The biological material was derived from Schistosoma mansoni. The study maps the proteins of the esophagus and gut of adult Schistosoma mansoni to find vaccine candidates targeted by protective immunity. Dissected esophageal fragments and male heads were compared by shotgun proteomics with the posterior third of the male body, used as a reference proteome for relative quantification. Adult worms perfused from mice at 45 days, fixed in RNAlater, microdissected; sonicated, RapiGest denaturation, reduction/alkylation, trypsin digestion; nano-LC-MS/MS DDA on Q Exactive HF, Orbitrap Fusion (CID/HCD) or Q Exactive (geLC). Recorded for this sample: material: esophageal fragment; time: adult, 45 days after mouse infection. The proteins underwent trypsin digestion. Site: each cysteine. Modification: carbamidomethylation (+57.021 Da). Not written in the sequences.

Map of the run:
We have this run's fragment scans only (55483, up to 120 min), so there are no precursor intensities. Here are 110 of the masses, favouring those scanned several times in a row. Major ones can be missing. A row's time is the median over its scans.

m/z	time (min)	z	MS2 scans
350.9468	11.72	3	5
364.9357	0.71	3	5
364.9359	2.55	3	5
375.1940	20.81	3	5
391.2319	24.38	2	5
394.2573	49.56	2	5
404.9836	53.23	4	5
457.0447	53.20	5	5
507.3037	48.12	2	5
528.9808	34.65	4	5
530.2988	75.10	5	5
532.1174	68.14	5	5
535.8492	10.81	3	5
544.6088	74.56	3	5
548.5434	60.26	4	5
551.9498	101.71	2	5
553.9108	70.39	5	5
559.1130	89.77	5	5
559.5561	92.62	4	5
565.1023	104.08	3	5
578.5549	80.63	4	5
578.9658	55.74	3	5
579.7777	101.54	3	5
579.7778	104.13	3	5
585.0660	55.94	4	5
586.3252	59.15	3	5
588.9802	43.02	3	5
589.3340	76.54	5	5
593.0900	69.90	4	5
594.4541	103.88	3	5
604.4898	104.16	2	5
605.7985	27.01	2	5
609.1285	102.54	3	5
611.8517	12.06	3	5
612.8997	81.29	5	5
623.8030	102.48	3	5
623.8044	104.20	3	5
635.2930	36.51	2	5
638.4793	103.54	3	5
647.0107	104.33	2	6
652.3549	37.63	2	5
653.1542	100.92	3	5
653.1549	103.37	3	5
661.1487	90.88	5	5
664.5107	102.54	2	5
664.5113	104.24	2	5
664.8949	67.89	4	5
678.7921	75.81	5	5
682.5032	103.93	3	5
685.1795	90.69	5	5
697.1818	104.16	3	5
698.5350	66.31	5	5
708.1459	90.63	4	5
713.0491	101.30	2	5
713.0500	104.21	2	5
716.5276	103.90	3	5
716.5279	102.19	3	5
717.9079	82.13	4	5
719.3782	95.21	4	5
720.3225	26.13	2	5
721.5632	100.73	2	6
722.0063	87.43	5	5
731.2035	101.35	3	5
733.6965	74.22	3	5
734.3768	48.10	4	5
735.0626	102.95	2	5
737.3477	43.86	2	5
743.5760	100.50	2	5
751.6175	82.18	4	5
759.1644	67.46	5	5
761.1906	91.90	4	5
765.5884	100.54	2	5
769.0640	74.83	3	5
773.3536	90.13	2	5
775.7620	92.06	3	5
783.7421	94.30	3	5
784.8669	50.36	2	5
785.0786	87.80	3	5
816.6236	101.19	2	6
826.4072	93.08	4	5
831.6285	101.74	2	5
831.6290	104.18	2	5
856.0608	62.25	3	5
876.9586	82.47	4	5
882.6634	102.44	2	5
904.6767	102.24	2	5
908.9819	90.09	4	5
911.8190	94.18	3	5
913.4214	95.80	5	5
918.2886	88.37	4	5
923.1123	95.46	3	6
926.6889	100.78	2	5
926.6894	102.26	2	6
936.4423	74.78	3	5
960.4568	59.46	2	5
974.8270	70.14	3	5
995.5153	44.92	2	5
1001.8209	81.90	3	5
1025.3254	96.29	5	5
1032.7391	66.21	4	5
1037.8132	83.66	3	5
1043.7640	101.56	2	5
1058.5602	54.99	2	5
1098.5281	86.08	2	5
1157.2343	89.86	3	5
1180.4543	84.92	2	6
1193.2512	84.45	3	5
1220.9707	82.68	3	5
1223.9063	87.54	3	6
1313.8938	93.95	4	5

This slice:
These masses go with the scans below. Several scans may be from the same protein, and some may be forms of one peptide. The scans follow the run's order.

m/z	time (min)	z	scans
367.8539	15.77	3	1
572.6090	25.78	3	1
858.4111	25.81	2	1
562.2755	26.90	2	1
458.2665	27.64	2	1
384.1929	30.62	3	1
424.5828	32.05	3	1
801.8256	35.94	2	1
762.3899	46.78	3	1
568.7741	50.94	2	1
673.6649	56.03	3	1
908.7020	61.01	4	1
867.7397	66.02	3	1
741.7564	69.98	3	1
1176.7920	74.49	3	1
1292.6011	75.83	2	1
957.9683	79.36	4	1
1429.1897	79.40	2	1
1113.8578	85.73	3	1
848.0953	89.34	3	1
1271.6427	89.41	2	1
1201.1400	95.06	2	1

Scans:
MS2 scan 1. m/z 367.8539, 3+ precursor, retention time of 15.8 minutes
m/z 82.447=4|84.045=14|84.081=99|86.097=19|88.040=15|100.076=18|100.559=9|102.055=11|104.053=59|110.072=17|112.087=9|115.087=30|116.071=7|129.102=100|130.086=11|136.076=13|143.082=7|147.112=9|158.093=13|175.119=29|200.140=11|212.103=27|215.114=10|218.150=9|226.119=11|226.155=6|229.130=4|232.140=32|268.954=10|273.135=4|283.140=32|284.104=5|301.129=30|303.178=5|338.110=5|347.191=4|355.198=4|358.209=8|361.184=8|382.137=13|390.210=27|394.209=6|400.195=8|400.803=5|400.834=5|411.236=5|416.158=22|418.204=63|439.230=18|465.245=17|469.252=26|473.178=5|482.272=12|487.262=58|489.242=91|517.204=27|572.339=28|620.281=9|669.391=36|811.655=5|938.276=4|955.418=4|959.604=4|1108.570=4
Best hit: AKPNAMAGEGR - 0.98
Source protein: Coatomer subunit gamma (G4V6J3)
Matched peaks:
- y1+, 175.119
- y2+, 232.140
- y3+, 361.184
- y4+, 418.204
- y5+, 489.242
- y6+, 620.281
- b2+, 200.140
- b4+, 411.236
- b5+, 482.272
- y1-NH3+, 158.093
- y2-NH3+, 215.114
- y4-H2O+, 400.195
- b4-NH3+, 394.209
- b5-NH3+, 465.245
- int PNA, 283.140
- immonium E-H2O, 84.045
- immonium K-NH3, 84.081
- immonium E, 102.055
- immonium M, 104.053
- immonium R-NH3, 112.087
Another precursor seems to contribute: YHDTPPSQR, 3+, precursor 367.51. Ions: b2+ 301.129, y2+ 303.178, y3+ 390.210, b3+ 416.158, y4+ 487.262, b4+ 517.204

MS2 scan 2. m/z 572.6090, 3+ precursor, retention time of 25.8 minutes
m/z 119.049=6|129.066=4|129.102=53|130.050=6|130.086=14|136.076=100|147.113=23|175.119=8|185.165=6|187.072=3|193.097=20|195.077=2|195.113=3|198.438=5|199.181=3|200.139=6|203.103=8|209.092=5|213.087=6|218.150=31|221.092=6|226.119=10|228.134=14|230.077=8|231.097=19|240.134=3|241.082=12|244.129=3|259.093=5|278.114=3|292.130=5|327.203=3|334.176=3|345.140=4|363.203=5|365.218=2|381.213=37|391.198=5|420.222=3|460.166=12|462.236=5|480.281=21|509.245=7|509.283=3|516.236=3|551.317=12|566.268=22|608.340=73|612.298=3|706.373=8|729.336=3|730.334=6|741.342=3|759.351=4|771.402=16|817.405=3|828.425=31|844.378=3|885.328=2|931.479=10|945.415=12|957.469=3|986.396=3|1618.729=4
Best hit: DKKEEEEGYGAVYAK - 0.99
Source protein: Coatomer subunit gamma (G4V6J3)
Matched peaks:
- y1+, 147.113
- y2+, 218.150
- y3+, 381.213
- y4+, 480.281
- y5+, 551.317
- y6+, 608.340
- y7+, 771.402
- y8+, 828.425
- y9+, 957.469
- b2+, 244.129
- b6+, 759.351
- b8+, 945.415
- y1-H2O+, 129.102
- y1-NH3+, 130.086
- y2-H2O+, 200.139
- y3-H2O+, 363.203
- b2-H2O+, 226.119
- b5-H2O+, 612.298
- b6-H2O+, 741.342
- int GA, 129.066
- int EG, 187.072
- int GY-CO, 193.097
- int GY, 221.092
- int GAV, 228.134
- int EE-CO, 231.097
- int EE-H2O, 241.082
- int EE, 259.093
- int GYG, 278.114
- int YGA, 292.130
- int AVY, 334.176
- int YGAV, 391.198
- immonium Y, 136.076

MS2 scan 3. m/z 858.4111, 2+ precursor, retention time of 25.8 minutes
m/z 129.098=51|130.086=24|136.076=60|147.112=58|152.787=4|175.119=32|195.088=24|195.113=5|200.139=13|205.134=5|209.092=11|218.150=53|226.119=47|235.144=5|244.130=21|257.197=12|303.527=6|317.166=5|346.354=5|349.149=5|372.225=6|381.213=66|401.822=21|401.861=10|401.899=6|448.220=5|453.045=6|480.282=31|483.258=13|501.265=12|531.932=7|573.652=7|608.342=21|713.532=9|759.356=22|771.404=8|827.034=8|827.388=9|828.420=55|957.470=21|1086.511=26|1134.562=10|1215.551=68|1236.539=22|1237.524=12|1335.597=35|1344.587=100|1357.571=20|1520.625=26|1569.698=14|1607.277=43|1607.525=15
Same neutral mass as scan 2, at another charge and at about the same time. The peaks in common include scan 2's y1+, y2+, y3+, y4+, y6+, y7+, y8+ and y9+.
Best hit: DKKEEEEGYGAVYAK - 0.99
Source protein: Coatomer subunit gamma (G4V6J3)
Matched peaks:
- y1+, 147.112
- y2+, 218.150
- y3+, 381.213
- y4+, 480.282
- y6+, 608.342
- y7+, 771.404
- y8+, 828.420
- y9+, 957.470
- y10+, 1086.511
- y11+, 1215.551
- y12+, 1344.587
- b2+, 244.130
- b3+, 372.225
- b4+, 501.265
- b6+, 759.356
- b11+, 1236.539
- b12+, 1335.597
- b14+, 1569.698
- y1-NH3+, 130.086
- y2-H2O+, 200.139
- b2-H2O+, 226.119
- b4-H2O+, 483.258
- int KK, 257.197
- int GYGA, 349.149
- immonium Y, 136.076

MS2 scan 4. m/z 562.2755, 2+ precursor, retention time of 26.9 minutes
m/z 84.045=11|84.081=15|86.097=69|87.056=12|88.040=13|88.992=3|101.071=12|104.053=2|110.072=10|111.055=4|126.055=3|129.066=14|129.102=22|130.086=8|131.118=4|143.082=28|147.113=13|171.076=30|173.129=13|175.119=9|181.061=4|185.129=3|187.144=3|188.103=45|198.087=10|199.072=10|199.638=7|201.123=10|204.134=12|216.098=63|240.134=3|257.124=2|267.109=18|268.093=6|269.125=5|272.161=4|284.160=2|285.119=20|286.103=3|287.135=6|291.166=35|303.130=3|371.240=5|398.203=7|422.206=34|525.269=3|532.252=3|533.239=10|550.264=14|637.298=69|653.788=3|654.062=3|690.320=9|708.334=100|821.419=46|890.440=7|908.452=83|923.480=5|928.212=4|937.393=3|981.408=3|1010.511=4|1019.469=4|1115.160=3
Best hit: NTSLASQMSGK - 0.99
Source protein: Coatomer subunit gamma (G4V6J3)
Matched peaks:
- y1+, 147.113
- y2+, 204.134
- y3+, 291.166
- y4+, 422.206
- y5+, 550.264
- y6+, 637.298
- y7+, 708.334
- y8+, 821.419
- y9+, 908.452
- b2+, 216.098
- b3+, 303.130
- y1-H2O+, 129.102
- y1-NH3+, 130.086
- y5-H2O+, 532.252
- y5-NH3+, 533.239
- y7-H2O+, 690.320
- y9-H2O+, 890.440
- b2-H2O+, 198.087
- b2-NH3+, 199.072
- b3-H2O+, 285.119
- b3-NH3+, 286.103
- b4-H2O+, 398.203
- a1+, 87.056
- a2+, 188.103
- int SL-CO, 173.129
- int LA, 185.129
- int SL, 201.123
- int ASQ-H2O, 269.125
- int SLA, 272.161
- int ASQ, 287.135
- immonium Q-NH3, 84.045
- immonium K-NH3, 84.081
- immonium L/I, 86.097
- immonium Q, 101.071
- immonium M, 104.053

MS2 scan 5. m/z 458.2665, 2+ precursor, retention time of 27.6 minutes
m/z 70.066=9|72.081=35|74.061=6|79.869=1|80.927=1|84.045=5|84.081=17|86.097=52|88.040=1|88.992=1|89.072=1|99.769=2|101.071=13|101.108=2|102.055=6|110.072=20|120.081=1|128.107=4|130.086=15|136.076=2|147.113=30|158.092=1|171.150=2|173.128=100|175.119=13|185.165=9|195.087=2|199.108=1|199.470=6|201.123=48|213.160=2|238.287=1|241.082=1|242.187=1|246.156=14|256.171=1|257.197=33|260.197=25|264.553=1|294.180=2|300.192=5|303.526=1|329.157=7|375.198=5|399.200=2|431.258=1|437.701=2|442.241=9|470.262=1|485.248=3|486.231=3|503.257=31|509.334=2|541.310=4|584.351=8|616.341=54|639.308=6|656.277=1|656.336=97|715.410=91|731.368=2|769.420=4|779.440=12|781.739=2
Best hit: TVVLQEAR - 0.99
Source protein: Coatomer subunit gamma (G4V6J3)
Matched peaks:
- y1+, 175.119
- y2+, 246.156
- y3+, 375.198
- y4+, 503.257
- y5+, 616.341
- y6+, 715.410
- b2+, 201.123
- b3+, 300.192
- y1-NH3+, 158.092
- y4-H2O+, 485.248
- y4-NH3+, 486.231
- a1+, 74.061
- a2+, 173.128
- int VL-CO, 185.165
- int VL, 213.160
- int VLQE, 470.262
- immonium V, 72.081
- immonium E-H2O, 84.045
- immonium L/I, 86.097
- immonium Q, 101.071
- immonium E, 102.055

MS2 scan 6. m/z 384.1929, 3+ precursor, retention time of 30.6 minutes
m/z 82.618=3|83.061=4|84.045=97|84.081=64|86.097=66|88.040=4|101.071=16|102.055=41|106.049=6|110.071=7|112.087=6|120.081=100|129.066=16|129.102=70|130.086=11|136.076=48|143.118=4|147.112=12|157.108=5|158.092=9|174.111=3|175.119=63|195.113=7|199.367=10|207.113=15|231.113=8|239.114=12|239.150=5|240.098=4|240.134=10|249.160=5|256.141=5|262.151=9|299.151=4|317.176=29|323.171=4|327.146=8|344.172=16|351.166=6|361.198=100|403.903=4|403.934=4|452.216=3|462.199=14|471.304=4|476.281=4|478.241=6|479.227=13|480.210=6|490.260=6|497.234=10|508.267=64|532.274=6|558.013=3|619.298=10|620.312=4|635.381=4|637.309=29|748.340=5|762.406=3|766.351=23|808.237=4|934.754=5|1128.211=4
Best hit: QQKEEFWR - 0.99
Source protein: Prohormone-4 (G4LZA8)
Matched peaks:
- y1+, 175.119
- y2+, 361.198
- y3+, 508.267
- y4+, 637.309
- y5+, 766.351
- y1-H2O+, 157.108
- y1-NH3+, 158.092
- y2-NH3+, 344.172
- y3-H2O+, 490.260
- y4-H2O+, 619.298
- y5-H2O+, 748.340
- b2-H2O+, 239.114
- b2-NH3+, 240.098
- b4-NH3+, 497.234
- a1+, 101.071
- immonium E-H2O, 84.045
- immonium K-NH3, 84.081
- immonium E, 102.055
- immonium R-NH3, 112.087
- immonium F, 120.081

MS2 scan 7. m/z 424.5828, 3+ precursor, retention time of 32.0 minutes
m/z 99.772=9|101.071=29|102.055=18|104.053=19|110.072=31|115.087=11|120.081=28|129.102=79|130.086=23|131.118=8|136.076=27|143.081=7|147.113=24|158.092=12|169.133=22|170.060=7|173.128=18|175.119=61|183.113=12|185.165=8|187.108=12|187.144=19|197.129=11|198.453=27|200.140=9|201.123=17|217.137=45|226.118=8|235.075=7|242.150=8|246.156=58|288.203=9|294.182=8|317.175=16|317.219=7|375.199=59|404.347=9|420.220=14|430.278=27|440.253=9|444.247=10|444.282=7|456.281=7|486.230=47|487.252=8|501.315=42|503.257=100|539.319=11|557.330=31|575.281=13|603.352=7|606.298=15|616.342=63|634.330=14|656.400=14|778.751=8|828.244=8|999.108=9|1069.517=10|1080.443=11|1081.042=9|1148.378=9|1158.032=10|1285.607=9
Relative to scan 5, the neutral mass is about 356.21 Da heavier. Shared peaks include scan 5's y1+, y2+, y3+, y4+ and y5+. Moved by the same mass: that scan's b2+ to 557.330 (b5+ here), b3+ to 656.400 (b6+ here).
Best hit: LDKTVVLQEAR - 0.99
Source protein: Coatomer subunit gamma (G4V6J3)
Matched peaks:
- y1+, 175.119
- y2+, 246.156
- y3+, 375.199
- y4+, 503.257
- y5+, 616.342
- b5+, 557.330
- b6+, 656.400
- y1-NH3+, 158.092
- y4-NH3+, 486.230
- b4-H2O+, 440.253
- b5-H2O+, 539.319
- a2+, 201.123
- int DKTV, 444.247
- immonium Q, 101.071
- immonium E, 102.055

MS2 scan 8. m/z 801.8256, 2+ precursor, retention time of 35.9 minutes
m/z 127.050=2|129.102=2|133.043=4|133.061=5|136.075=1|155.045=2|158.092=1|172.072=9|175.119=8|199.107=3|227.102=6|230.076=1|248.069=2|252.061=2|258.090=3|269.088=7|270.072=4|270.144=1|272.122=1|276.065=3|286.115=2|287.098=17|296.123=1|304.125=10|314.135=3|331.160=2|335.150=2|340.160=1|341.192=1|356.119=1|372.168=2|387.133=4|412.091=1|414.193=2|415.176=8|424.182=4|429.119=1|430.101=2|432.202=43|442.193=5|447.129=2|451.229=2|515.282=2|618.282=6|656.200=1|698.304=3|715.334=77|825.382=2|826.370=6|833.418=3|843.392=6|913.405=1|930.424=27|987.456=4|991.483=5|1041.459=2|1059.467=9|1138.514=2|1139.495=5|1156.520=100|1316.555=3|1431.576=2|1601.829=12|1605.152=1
Best hit: GNDCPESQPWPCR - 0.99
Source protein: Prohormone-4 (G4LZA8)
Matched peaks:
- y1+, 175.119
- y2+, 335.150
- y3+, 432.202
- y4+, 618.282
- y5+, 715.334
- y6+, 843.392
- y7+, 930.424
- y8+, 1059.467
- y9+, 1156.520
- y10+, 1316.555
- y11+, 1431.576
- b2+, 172.072
- b3+, 287.098
- b4+, 447.129
- y1-NH3+, 158.092
- y3-H2O+, 414.193
- y3-NH3+, 415.176
- y5-NH3+, 698.304
- y6-NH3+, 826.370
- y7-NH3+, 913.405
- y8-H2O+, 1041.459
- y9-H2O+, 1138.514
- y9-NH3+, 1139.495
- b2-NH3+, 155.045
- b3-H2O+, 269.088
- b3-NH3+, 270.072
- b4-H2O+, 429.119
- b4-NH3+, 430.101
- b6-NH3+, 656.200
- int PE-CO, 199.107
- int PE, 227.102
- int ND, 230.076
- int DC-CO, 248.069
- int CP, 258.090
- int DC, 276.065
- int PES-H2O, 296.123
- int PES, 314.135
- int CPE, 387.133
- int PESQ, 442.193
- immonium C(cam), 133.043

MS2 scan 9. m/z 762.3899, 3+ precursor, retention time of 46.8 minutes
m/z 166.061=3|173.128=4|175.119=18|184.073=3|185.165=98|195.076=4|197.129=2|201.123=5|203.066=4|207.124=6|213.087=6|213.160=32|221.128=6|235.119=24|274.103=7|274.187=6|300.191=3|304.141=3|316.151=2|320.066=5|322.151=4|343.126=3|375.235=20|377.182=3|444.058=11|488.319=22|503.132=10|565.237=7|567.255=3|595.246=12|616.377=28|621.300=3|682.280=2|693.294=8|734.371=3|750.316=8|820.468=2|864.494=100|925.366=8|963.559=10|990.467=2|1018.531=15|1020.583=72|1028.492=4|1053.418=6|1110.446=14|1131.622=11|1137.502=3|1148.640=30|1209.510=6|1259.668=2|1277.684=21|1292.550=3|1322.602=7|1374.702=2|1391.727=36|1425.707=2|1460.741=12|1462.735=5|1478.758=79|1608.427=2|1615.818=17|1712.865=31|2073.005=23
Best hit: VLSDASPHSNEQGVTFQITVR - 0.99
Source protein: Coatomer subunit gamma (G4V6J3)
Matched peaks:
- y1+, 175.119
- y2+, 274.187
- y3+, 375.235
- y4+, 488.319
- y5+, 616.377
- y7+, 864.494
- y8+, 963.559
- y9+, 1020.583
- y10+, 1148.640
- y11+, 1277.684
- y12+, 1391.727
- y13+, 1478.758
- y14+, 1615.818
- y15+, 1712.865
- y19+, 2073.005
- b2+, 213.160
- b3+, 300.191
- b13+, 1322.602
- y10-NH3+, 1131.622
- y11-H2O+, 1259.668
- y12-NH3+, 1374.702
- y13-H2O+, 1460.741
- y19-NH3++, 1028.492
- b10-H2O+, 990.467
- a2+, 185.165
- int LS-CO, 173.128
- int LS, 201.123
- int SD, 203.066
- int PH-CO, 207.124
- int PH, 235.119
- int SDA, 274.103
- int SPH-H2O, 304.141
- int LSD, 316.151
- int SPH, 322.151
- int TFQ, 377.182
- int PHSNE, 565.237
- int PHSNEQ, 693.294

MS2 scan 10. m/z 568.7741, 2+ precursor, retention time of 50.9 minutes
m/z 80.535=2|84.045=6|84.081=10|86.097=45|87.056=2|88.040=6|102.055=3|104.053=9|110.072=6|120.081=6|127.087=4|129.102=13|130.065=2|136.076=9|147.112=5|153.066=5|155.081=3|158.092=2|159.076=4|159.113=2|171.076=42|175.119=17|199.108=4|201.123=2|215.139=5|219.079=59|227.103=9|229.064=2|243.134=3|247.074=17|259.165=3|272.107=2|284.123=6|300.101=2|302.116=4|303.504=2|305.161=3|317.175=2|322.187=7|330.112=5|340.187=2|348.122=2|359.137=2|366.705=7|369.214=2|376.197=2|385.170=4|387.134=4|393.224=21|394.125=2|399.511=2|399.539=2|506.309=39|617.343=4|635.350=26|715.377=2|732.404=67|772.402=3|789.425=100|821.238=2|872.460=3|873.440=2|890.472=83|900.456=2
Best hit: DMTGPEIAFR - 0.99
Source protein: Coatomer subunit gamma (G4V6J3)
Matched peaks:
- y1+, 175.119
- y2+, 322.187
- y3+, 393.224
- y4+, 506.309
- y5+, 635.350
- y6+, 732.404
- y6++, 366.705
- y7+, 789.425
- y8+, 890.472
- b2+, 247.074
- b3+, 348.122
- y1-NH3+, 158.092
- y2-NH3+, 305.161
- y3-NH3+, 376.197
- y5-H2O+, 617.343
- y6-NH3+, 715.377
- y7-NH3+, 772.402
- y8-H2O+, 872.460
- y8-NH3+, 873.440
- b2-H2O+, 229.064
- b3-H2O+, 330.112
- b4-H2O+, 387.134
- a1+, 88.040
- a2+, 219.079
- int GP-CO, 127.087
- int GP, 155.081
- int TG, 159.076
- int PE-CO, 199.108
- int EI-CO, 215.139
- int PE, 227.103
- int EI, 243.134
- int GPE, 284.123
- int PEI, 340.187
- int TGPE, 385.170
- immonium E-H2O, 84.045
- immonium L/I, 86.097
- immonium E, 102.055
- immonium M, 104.053
- immonium F, 120.081

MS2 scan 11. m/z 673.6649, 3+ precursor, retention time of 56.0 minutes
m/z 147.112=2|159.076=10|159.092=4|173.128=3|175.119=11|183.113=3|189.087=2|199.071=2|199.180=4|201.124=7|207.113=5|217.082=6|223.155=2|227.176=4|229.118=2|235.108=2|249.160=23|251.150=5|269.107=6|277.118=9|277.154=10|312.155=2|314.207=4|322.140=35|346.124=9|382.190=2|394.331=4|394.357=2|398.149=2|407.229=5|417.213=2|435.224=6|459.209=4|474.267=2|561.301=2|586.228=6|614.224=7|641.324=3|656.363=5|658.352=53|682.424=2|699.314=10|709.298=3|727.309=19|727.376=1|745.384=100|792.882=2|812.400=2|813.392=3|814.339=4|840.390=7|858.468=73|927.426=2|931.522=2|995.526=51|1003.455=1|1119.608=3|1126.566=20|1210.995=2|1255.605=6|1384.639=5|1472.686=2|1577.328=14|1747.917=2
Best hit: SAYLLSEEMHLSPSGLER - 0.99
Source protein: Coatomer subunit gamma (G4V6J3)
Matched peaks:
- y1+, 175.119
- y4+, 474.267
- y5+, 561.301
- y6+, 658.352
- y7+, 745.384
- y8+, 858.468
- y9+, 995.526
- y10+, 1126.566
- y11+, 1255.605
- y12+, 1384.639
- y14++, 792.882
- b2+, 159.076
- b3+, 322.140
- b4+, 435.224
- y6-NH3+, 641.324
- y7-H2O+, 727.376
- b4-H2O+, 417.213
- a4+, 407.229
- int LS-CO, 173.128
- int LS-H2O, 183.113
- int SE-CO, 189.087
- int SE-H2O, 199.071
- int LL-CO, 199.180
- int LS, 201.124
- int AY-CO, 207.113
- int SE, 217.082
- int HL-CO, 223.155
- int LL, 227.176
- int AY, 235.108
- int YL-CO, 249.160
- int HL, 251.150
- int MH, 269.107
- int YL, 277.154
- int LLS, 314.207
- int SEE, 346.124
- int MHL, 382.190
- int EMH, 398.149
- int LSEE, 459.209

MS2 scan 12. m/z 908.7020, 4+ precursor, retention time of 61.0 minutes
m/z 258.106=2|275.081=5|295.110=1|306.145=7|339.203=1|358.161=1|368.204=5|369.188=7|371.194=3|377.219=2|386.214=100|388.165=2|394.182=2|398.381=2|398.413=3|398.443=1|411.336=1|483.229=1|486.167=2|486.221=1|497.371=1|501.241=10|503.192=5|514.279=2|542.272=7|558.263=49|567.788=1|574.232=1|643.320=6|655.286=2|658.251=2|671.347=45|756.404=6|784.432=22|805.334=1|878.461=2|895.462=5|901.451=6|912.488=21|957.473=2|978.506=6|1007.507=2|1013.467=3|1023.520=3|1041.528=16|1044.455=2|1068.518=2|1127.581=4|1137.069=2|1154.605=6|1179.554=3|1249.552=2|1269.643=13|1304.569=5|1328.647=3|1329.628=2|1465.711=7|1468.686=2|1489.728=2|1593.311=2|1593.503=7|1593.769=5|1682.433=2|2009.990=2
Best hit: YAAVHTLNSVASNHPAAVTACNLDLEQLIGDPNR - 0.99
Source protein: Coatomer subunit gamma (G4V6J3)
Matched peaks:
- y3+, 386.214
- y4+, 501.241
- y5+, 558.263
- y6+, 671.347
- y7+, 784.432
- y8+, 912.488
- y9+, 1041.528
- y10+, 1154.605
- y11+, 1269.643
- b3+, 306.145
- b5+, 542.272
- b6+, 643.320
- b7+, 756.404
- b9+, 957.473
- b11+, 1127.581
- b13+, 1328.647
- b14+, 1465.711
- b21++, 1068.518
- y3-H2O+, 368.204
- y3-NH3+, 369.188
- y4-H2O+, 483.229
- y8-NH3+, 895.462
- y9-H2O+, 1023.520
- a5+, 514.279
- int CN, 275.081
- int PAAV, 339.203
- int DLE, 358.161
- int LEQ, 371.194
- int CNL, 388.165
- int DLEQ, 486.221
- int CNLD, 503.192

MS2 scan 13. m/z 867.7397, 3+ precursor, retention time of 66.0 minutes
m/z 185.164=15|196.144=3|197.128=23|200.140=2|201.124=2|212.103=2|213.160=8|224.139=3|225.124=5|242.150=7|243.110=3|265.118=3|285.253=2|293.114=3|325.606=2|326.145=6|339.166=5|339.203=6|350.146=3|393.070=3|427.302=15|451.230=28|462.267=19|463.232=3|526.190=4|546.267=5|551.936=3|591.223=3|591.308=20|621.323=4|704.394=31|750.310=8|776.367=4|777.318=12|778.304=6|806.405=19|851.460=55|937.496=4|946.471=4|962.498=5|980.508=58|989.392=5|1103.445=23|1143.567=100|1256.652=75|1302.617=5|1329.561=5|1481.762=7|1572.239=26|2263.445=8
Best hit: QLDEDGHPNNPQLYEFLESSLR - 0.90
Source protein: Coatomer subunit gamma (G4V6J3)
Matched peaks:
- y4+, 462.267
- y5+, 591.308
- y6+, 704.394
- y7+, 851.460
- y8+, 980.508
- y9+, 1143.567
- y10+, 1256.652
- y12+, 1481.762
- b2+, 242.150
- y8-H2O+, 962.498
- b2-H2O+, 224.139
- b2-NH3+, 225.124
- b3-H2O+, 339.166
- b7-H2O+, 777.318
- b7-NH3+, 778.304
- b9-NH3+, 989.392
- b10-NH3+, 1103.445
- int SL, 201.124
- int PN, 212.103
- int YE-CO, 265.118
- int YE, 293.114
- int PNN, 326.145
- int PQL, 339.203

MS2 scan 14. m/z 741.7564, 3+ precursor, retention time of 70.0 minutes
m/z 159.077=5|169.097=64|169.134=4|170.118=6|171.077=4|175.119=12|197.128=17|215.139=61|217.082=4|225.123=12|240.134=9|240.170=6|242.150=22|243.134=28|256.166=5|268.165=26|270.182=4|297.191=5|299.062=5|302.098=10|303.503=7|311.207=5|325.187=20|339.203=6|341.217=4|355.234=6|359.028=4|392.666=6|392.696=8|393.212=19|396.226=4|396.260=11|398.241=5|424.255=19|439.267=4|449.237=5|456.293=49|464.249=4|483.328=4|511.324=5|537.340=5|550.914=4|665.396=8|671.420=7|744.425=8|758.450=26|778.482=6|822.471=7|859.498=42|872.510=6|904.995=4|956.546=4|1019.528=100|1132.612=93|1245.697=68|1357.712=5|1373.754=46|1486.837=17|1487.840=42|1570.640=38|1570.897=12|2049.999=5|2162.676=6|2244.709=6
Best hit: ELAPAVGVLQLLCTSSKPALR - 0.99
Source protein: Coatomer subunit gamma (G4V6J3)
Matched peaks:
- y1+, 175.119
- y4+, 456.293
- y6+, 671.420
- y7+, 758.450
- y8+, 859.498
- y9+, 1019.528
- y10+, 1132.612
- y11+, 1245.697
- y12+, 1373.754
- y13+, 1486.837
- b2+, 243.134
- y4-NH3+, 439.267
- b2-H2O+, 225.123
- b4-H2O+, 393.212
- b5-H2O+, 464.249
- a2+, 215.139
- int AP, 169.097
- int APA, 240.134
- int LQ, 242.150
- int VGV, 256.166
- int PAV, 268.165
- int GVL, 270.182
- int KPA, 297.191
- int PAVG, 325.187
- int APAV, 339.203
- int VLQ, 341.217
- int LQL, 355.234
- int GVLQ, 398.241
- int PAVGV, 424.255
- int PAVGVL, 537.340

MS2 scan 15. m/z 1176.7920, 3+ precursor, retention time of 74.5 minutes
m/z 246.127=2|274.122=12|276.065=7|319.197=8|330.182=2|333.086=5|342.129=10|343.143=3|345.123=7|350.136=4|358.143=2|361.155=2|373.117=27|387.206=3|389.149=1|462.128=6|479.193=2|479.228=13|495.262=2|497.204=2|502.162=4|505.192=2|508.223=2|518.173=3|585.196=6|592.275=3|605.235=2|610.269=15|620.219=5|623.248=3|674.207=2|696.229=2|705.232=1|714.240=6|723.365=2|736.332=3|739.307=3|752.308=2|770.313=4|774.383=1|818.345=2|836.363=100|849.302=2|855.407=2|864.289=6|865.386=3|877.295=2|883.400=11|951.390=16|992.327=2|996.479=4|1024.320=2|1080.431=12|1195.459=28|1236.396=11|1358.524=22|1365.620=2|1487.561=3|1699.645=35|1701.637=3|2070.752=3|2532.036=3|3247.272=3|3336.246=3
Best hit: ICLSFDFICDGEPDCPDEYDEDPEMCTAK - 0.99
Source protein: Prohormone-4 (G4LZA8)
Matched peaks:
- y3+, 319.197
- y4+, 479.228
- y5+, 610.269
- y6+, 739.307
- y7+, 836.363
- y8+, 951.390
- y9+, 1080.431
- y10+, 1195.459
- y11+, 1358.524
- y12+, 1487.561
- y14+, 1699.645
- b2+, 274.122
- b3+, 387.206
- b6+, 736.332
- b7+, 883.400
- b8+, 996.479
- y6-H2O++, 361.155
- y7-H2O+, 818.345
- b7-H2O+, 865.386
- a2+, 246.127
- a7+, 855.407
- int CD, 276.065
- int CDG, 333.086
- int EPD, 342.129
- int SFD, 350.136
- int PEM, 358.143
- int PDC, 373.117
- int ICD, 389.149
- int CDGE, 462.128
- int SFDF, 497.204
- int EPDC, 502.162
- int PDEY, 505.192
- int CLSF, 508.223
- int PEMC, 518.173
- int PDCPD, 585.196
- int PDEYD, 620.219
- int PDCPDE, 714.240

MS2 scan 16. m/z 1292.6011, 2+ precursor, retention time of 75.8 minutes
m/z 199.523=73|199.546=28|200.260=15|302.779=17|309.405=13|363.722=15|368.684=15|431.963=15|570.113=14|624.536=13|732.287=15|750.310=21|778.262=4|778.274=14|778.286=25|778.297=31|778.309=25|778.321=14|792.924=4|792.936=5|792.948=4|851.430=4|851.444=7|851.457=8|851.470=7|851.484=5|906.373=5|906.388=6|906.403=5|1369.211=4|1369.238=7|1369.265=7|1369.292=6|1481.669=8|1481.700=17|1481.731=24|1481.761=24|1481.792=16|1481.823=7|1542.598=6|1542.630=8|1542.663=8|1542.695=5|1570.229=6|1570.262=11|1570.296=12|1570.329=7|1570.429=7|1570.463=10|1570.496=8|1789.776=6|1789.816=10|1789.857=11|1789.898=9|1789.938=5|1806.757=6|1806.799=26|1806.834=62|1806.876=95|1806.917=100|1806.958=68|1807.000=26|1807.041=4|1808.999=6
Best hit: [Gln->pyro-Glu]-QLDEDGHPNNPQLYEFLESSLR - 0.60
Source protein: Coatomer subunit gamma (G4V6J3), if the peptide is right
Matched peaks:
- y7+, 851.457
- y12+, 1481.761
- y15+, 1806.917
- b7+, 778.297
- y15-NH3+, 1789.857
- a7+, 750.310

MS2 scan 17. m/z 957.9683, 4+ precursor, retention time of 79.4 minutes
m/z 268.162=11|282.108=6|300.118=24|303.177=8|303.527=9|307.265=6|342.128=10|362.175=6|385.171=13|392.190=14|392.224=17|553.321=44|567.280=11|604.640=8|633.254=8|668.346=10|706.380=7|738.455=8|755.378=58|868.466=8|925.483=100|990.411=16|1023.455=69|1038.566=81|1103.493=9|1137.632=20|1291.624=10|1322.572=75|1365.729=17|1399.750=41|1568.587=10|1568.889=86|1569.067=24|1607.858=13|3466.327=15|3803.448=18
Best hit: FTIKDTDSDPSDPGLPDEYQLEDLVLGISDHIQR - 0.90
Source protein: Coatomer subunit gamma (G4V6J3)
Matched peaks:
- y2+, 303.177
- y4+, 553.321
- y5+, 668.346
- y6+, 755.378
- y7+, 868.466
- y8+, 925.483
- y9+, 1038.566
- y10+, 1137.632
- y12+, 1365.729
- y14+, 1607.858
- b6+, 706.380
- b9+, 1023.455
- b12+, 1322.572
- b10-NH3+, 1103.493
- int SDP-H2O, 282.108
- int SDP, 300.118
- int PDE, 342.128
- int PSDPGL, 567.280
- int PDEYQ, 633.254

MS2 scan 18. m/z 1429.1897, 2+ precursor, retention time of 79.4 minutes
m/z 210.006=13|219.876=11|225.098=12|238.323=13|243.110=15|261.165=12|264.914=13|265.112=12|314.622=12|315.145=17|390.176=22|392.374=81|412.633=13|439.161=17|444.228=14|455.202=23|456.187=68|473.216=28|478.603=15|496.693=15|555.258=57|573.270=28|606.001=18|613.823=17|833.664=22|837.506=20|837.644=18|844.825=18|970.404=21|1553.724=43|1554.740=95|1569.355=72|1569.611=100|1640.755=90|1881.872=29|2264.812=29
Best hit: QNFTVAWQELSPESEVEETYMLVK - 0.60
Source protein: Coatomer subunit gamma (G4V6J3), if the peptide is right
Matched peaks:
- y13+, 1553.724
- y14+, 1640.755
- b2+, 243.110
- b3+, 390.176
- b2-H2O+, 225.098
- b4-H2O+, 473.216
- b5-NH3+, 573.270

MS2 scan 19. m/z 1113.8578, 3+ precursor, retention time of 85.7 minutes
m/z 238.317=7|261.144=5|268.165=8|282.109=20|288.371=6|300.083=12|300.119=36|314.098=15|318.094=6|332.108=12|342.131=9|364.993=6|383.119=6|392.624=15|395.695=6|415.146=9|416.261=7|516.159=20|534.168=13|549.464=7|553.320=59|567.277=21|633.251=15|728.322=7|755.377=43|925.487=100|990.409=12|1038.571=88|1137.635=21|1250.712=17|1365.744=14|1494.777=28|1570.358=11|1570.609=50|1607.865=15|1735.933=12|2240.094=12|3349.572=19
Compared with scan 17, the neutral mass is about 489.29 Da lighter. Recurring here: that scan's y4+, y6+, y8+, y9+, y10+, y12+ and y14+. Shifted by that mass: scan 17's b9+ to 534.168 (b5+ here).
Best hit: DTDSDPSDPGLPDEYQLEDLVLGISDHIQR - 0.90
Source protein: Coatomer subunit gamma (G4V6J3)
Matched peaks:
- y3+, 416.261
- y4+, 553.320
- y6+, 755.377
- y8+, 925.487
- y9+, 1038.571
- y10+, 1137.635
- y11+, 1250.712
- y12+, 1365.744
- y13+, 1494.777
- y14+, 1607.865
- y15+, 1735.933
- y19+, 2240.094
- b3+, 332.108
- b5+, 534.168
- b3-H2O+, 314.098
- b5-H2O+, 516.159
- int PGL, 268.165
- int SDP-H2O, 282.109
- int DSD-H2O, 300.083
- int SDP, 300.119
- int DSD, 318.094
- int PDE, 342.131
- int DSDP, 415.146
- int PSDPGL, 567.277
- int PDEYQ, 633.251

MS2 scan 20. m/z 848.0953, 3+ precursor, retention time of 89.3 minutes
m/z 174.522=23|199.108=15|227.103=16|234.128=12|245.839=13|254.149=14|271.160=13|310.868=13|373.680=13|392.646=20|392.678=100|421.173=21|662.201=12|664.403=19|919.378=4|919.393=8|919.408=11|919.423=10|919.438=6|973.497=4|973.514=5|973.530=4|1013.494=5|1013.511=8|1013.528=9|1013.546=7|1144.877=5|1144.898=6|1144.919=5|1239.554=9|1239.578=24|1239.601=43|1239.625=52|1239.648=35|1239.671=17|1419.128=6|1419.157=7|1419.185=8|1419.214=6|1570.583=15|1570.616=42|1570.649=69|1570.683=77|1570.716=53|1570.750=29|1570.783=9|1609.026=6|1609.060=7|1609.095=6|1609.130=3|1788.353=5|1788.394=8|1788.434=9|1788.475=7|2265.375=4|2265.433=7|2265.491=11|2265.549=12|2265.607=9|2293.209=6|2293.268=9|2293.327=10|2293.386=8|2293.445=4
Best hit: IQDSFAEQLASIPEFSDLGSIFK - 0.60
Source protein: Coatomer subunit gamma (G4V6J3), if the peptide is right
Matched peaks:
- y6+, 664.403
- y9+, 1013.528
- y11+, 1239.625
- b8+, 919.423

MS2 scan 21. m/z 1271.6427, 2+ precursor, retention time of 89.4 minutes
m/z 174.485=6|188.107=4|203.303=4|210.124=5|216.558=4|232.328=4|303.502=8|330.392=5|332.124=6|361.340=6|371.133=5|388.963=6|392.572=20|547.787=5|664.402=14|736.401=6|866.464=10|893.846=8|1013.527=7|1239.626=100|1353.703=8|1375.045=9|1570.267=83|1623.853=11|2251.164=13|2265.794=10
Best hit: IQDSFAEQLASIPEFSDLGSIFK - 0.60
Source protein: Coatomer subunit gamma (G4V6J3), if the peptide is right
Matched peaks:
- y6+, 664.402
- y8+, 866.464
- y9+, 1013.527
- y11+, 1239.626
- y15+, 1623.853

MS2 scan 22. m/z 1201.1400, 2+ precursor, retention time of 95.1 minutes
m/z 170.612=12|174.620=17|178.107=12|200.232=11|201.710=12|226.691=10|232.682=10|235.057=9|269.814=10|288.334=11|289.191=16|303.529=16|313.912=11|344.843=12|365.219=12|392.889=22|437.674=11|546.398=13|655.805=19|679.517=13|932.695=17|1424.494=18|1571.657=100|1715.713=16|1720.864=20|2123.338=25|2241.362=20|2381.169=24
Best hit: unknown

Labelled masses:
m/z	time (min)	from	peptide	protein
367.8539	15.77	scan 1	AKPNAMAGEGR	Coatomer subunit gamma (G4V6J3)
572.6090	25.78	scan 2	DKKEEEEGYGAVYAK	Coatomer subunit gamma (G4V6J3)
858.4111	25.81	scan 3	DKKEEEEGYGAVYAK	Coatomer subunit gamma (G4V6J3)
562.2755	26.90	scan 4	NTSLASQMSGK	Coatomer subunit gamma (G4V6J3)
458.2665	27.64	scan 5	TVVLQEAR	Coatomer subunit gamma (G4V6J3)
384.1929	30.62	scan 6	QQKEEFWR	Prohormone-4 (G4LZA8)
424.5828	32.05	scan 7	LDKTVVLQEAR	Coatomer subunit gamma (G4V6J3)
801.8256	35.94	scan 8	GNDCPESQPWPCR	Prohormone-4 (G4LZA8)
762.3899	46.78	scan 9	VLSDASPHSNEQGVTFQITVR	Coatomer subunit gamma (G4V6J3)
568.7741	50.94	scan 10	DMTGPEIAFR	Coatomer subunit gamma (G4V6J3)
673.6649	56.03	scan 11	SAYLLSEEMHLSPSGLER	Coatomer subunit gamma (G4V6J3)
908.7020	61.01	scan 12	YAAVHTLNSVASNHPAAVTACNLDLEQLIGDPNR	Coatomer subunit gamma (G4V6J3)
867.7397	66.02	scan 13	QLDEDGHPNNPQLYEFLESSLR	Coatomer subunit gamma (G4V6J3)
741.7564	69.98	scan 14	ELAPAVGVLQLLCTSSKPALR	Coatomer subunit gamma (G4V6J3)
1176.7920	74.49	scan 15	ICLSFDFICDGEPDCPDEYDEDPEMCTAK	Prohormone-4 (G4LZA8)
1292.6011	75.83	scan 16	[Gln->pyro-Glu]-QLDEDGHPNNPQLYEFLESSLR (uncertain)	Coatomer subunit gamma (G4V6J3), if the peptide is right
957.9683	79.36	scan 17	FTIKDTDSDPSDPGLPDEYQLEDLVLGISDHIQR	Coatomer subunit gamma (G4V6J3)
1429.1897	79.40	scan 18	QNFTVAWQELSPESEVEETYMLVK (uncertain)	Coatomer subunit gamma (G4V6J3), if the peptide is right
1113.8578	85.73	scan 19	DTDSDPSDPGLPDEYQLEDLVLGISDHIQR	Coatomer subunit gamma (G4V6J3)
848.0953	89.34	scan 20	IQDSFAEQLASIPEFSDLGSIFK (uncertain)	Coatomer subunit gamma (G4V6J3), if the peptide is right
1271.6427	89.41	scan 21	IQDSFAEQLASIPEFSDLGSIFK (uncertain)	Coatomer subunit gamma (G4V6J3), if the peptide is right
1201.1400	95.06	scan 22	not assigned	-

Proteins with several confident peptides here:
- Scans 1, 2, 3, 4, 5, 7, 9, 10, 11, 12, 13, 14, 17 and 19: 13 peptides of Coatomer subunit gamma (G4V6J3). These scans cover residues 13-38, 118-127, 245-266, 290-344, 550-567, 613-634, 756-789 and 873-893 of its 908 residues. Scans 16, 18, 20 and 21 may belong here too.
- Scans 6, 8 and 15: 3 peptides of Prohormone-4 (G4LZA8). These scans cover residues 36-48, 52-80 and 195-202 of its 214 residues.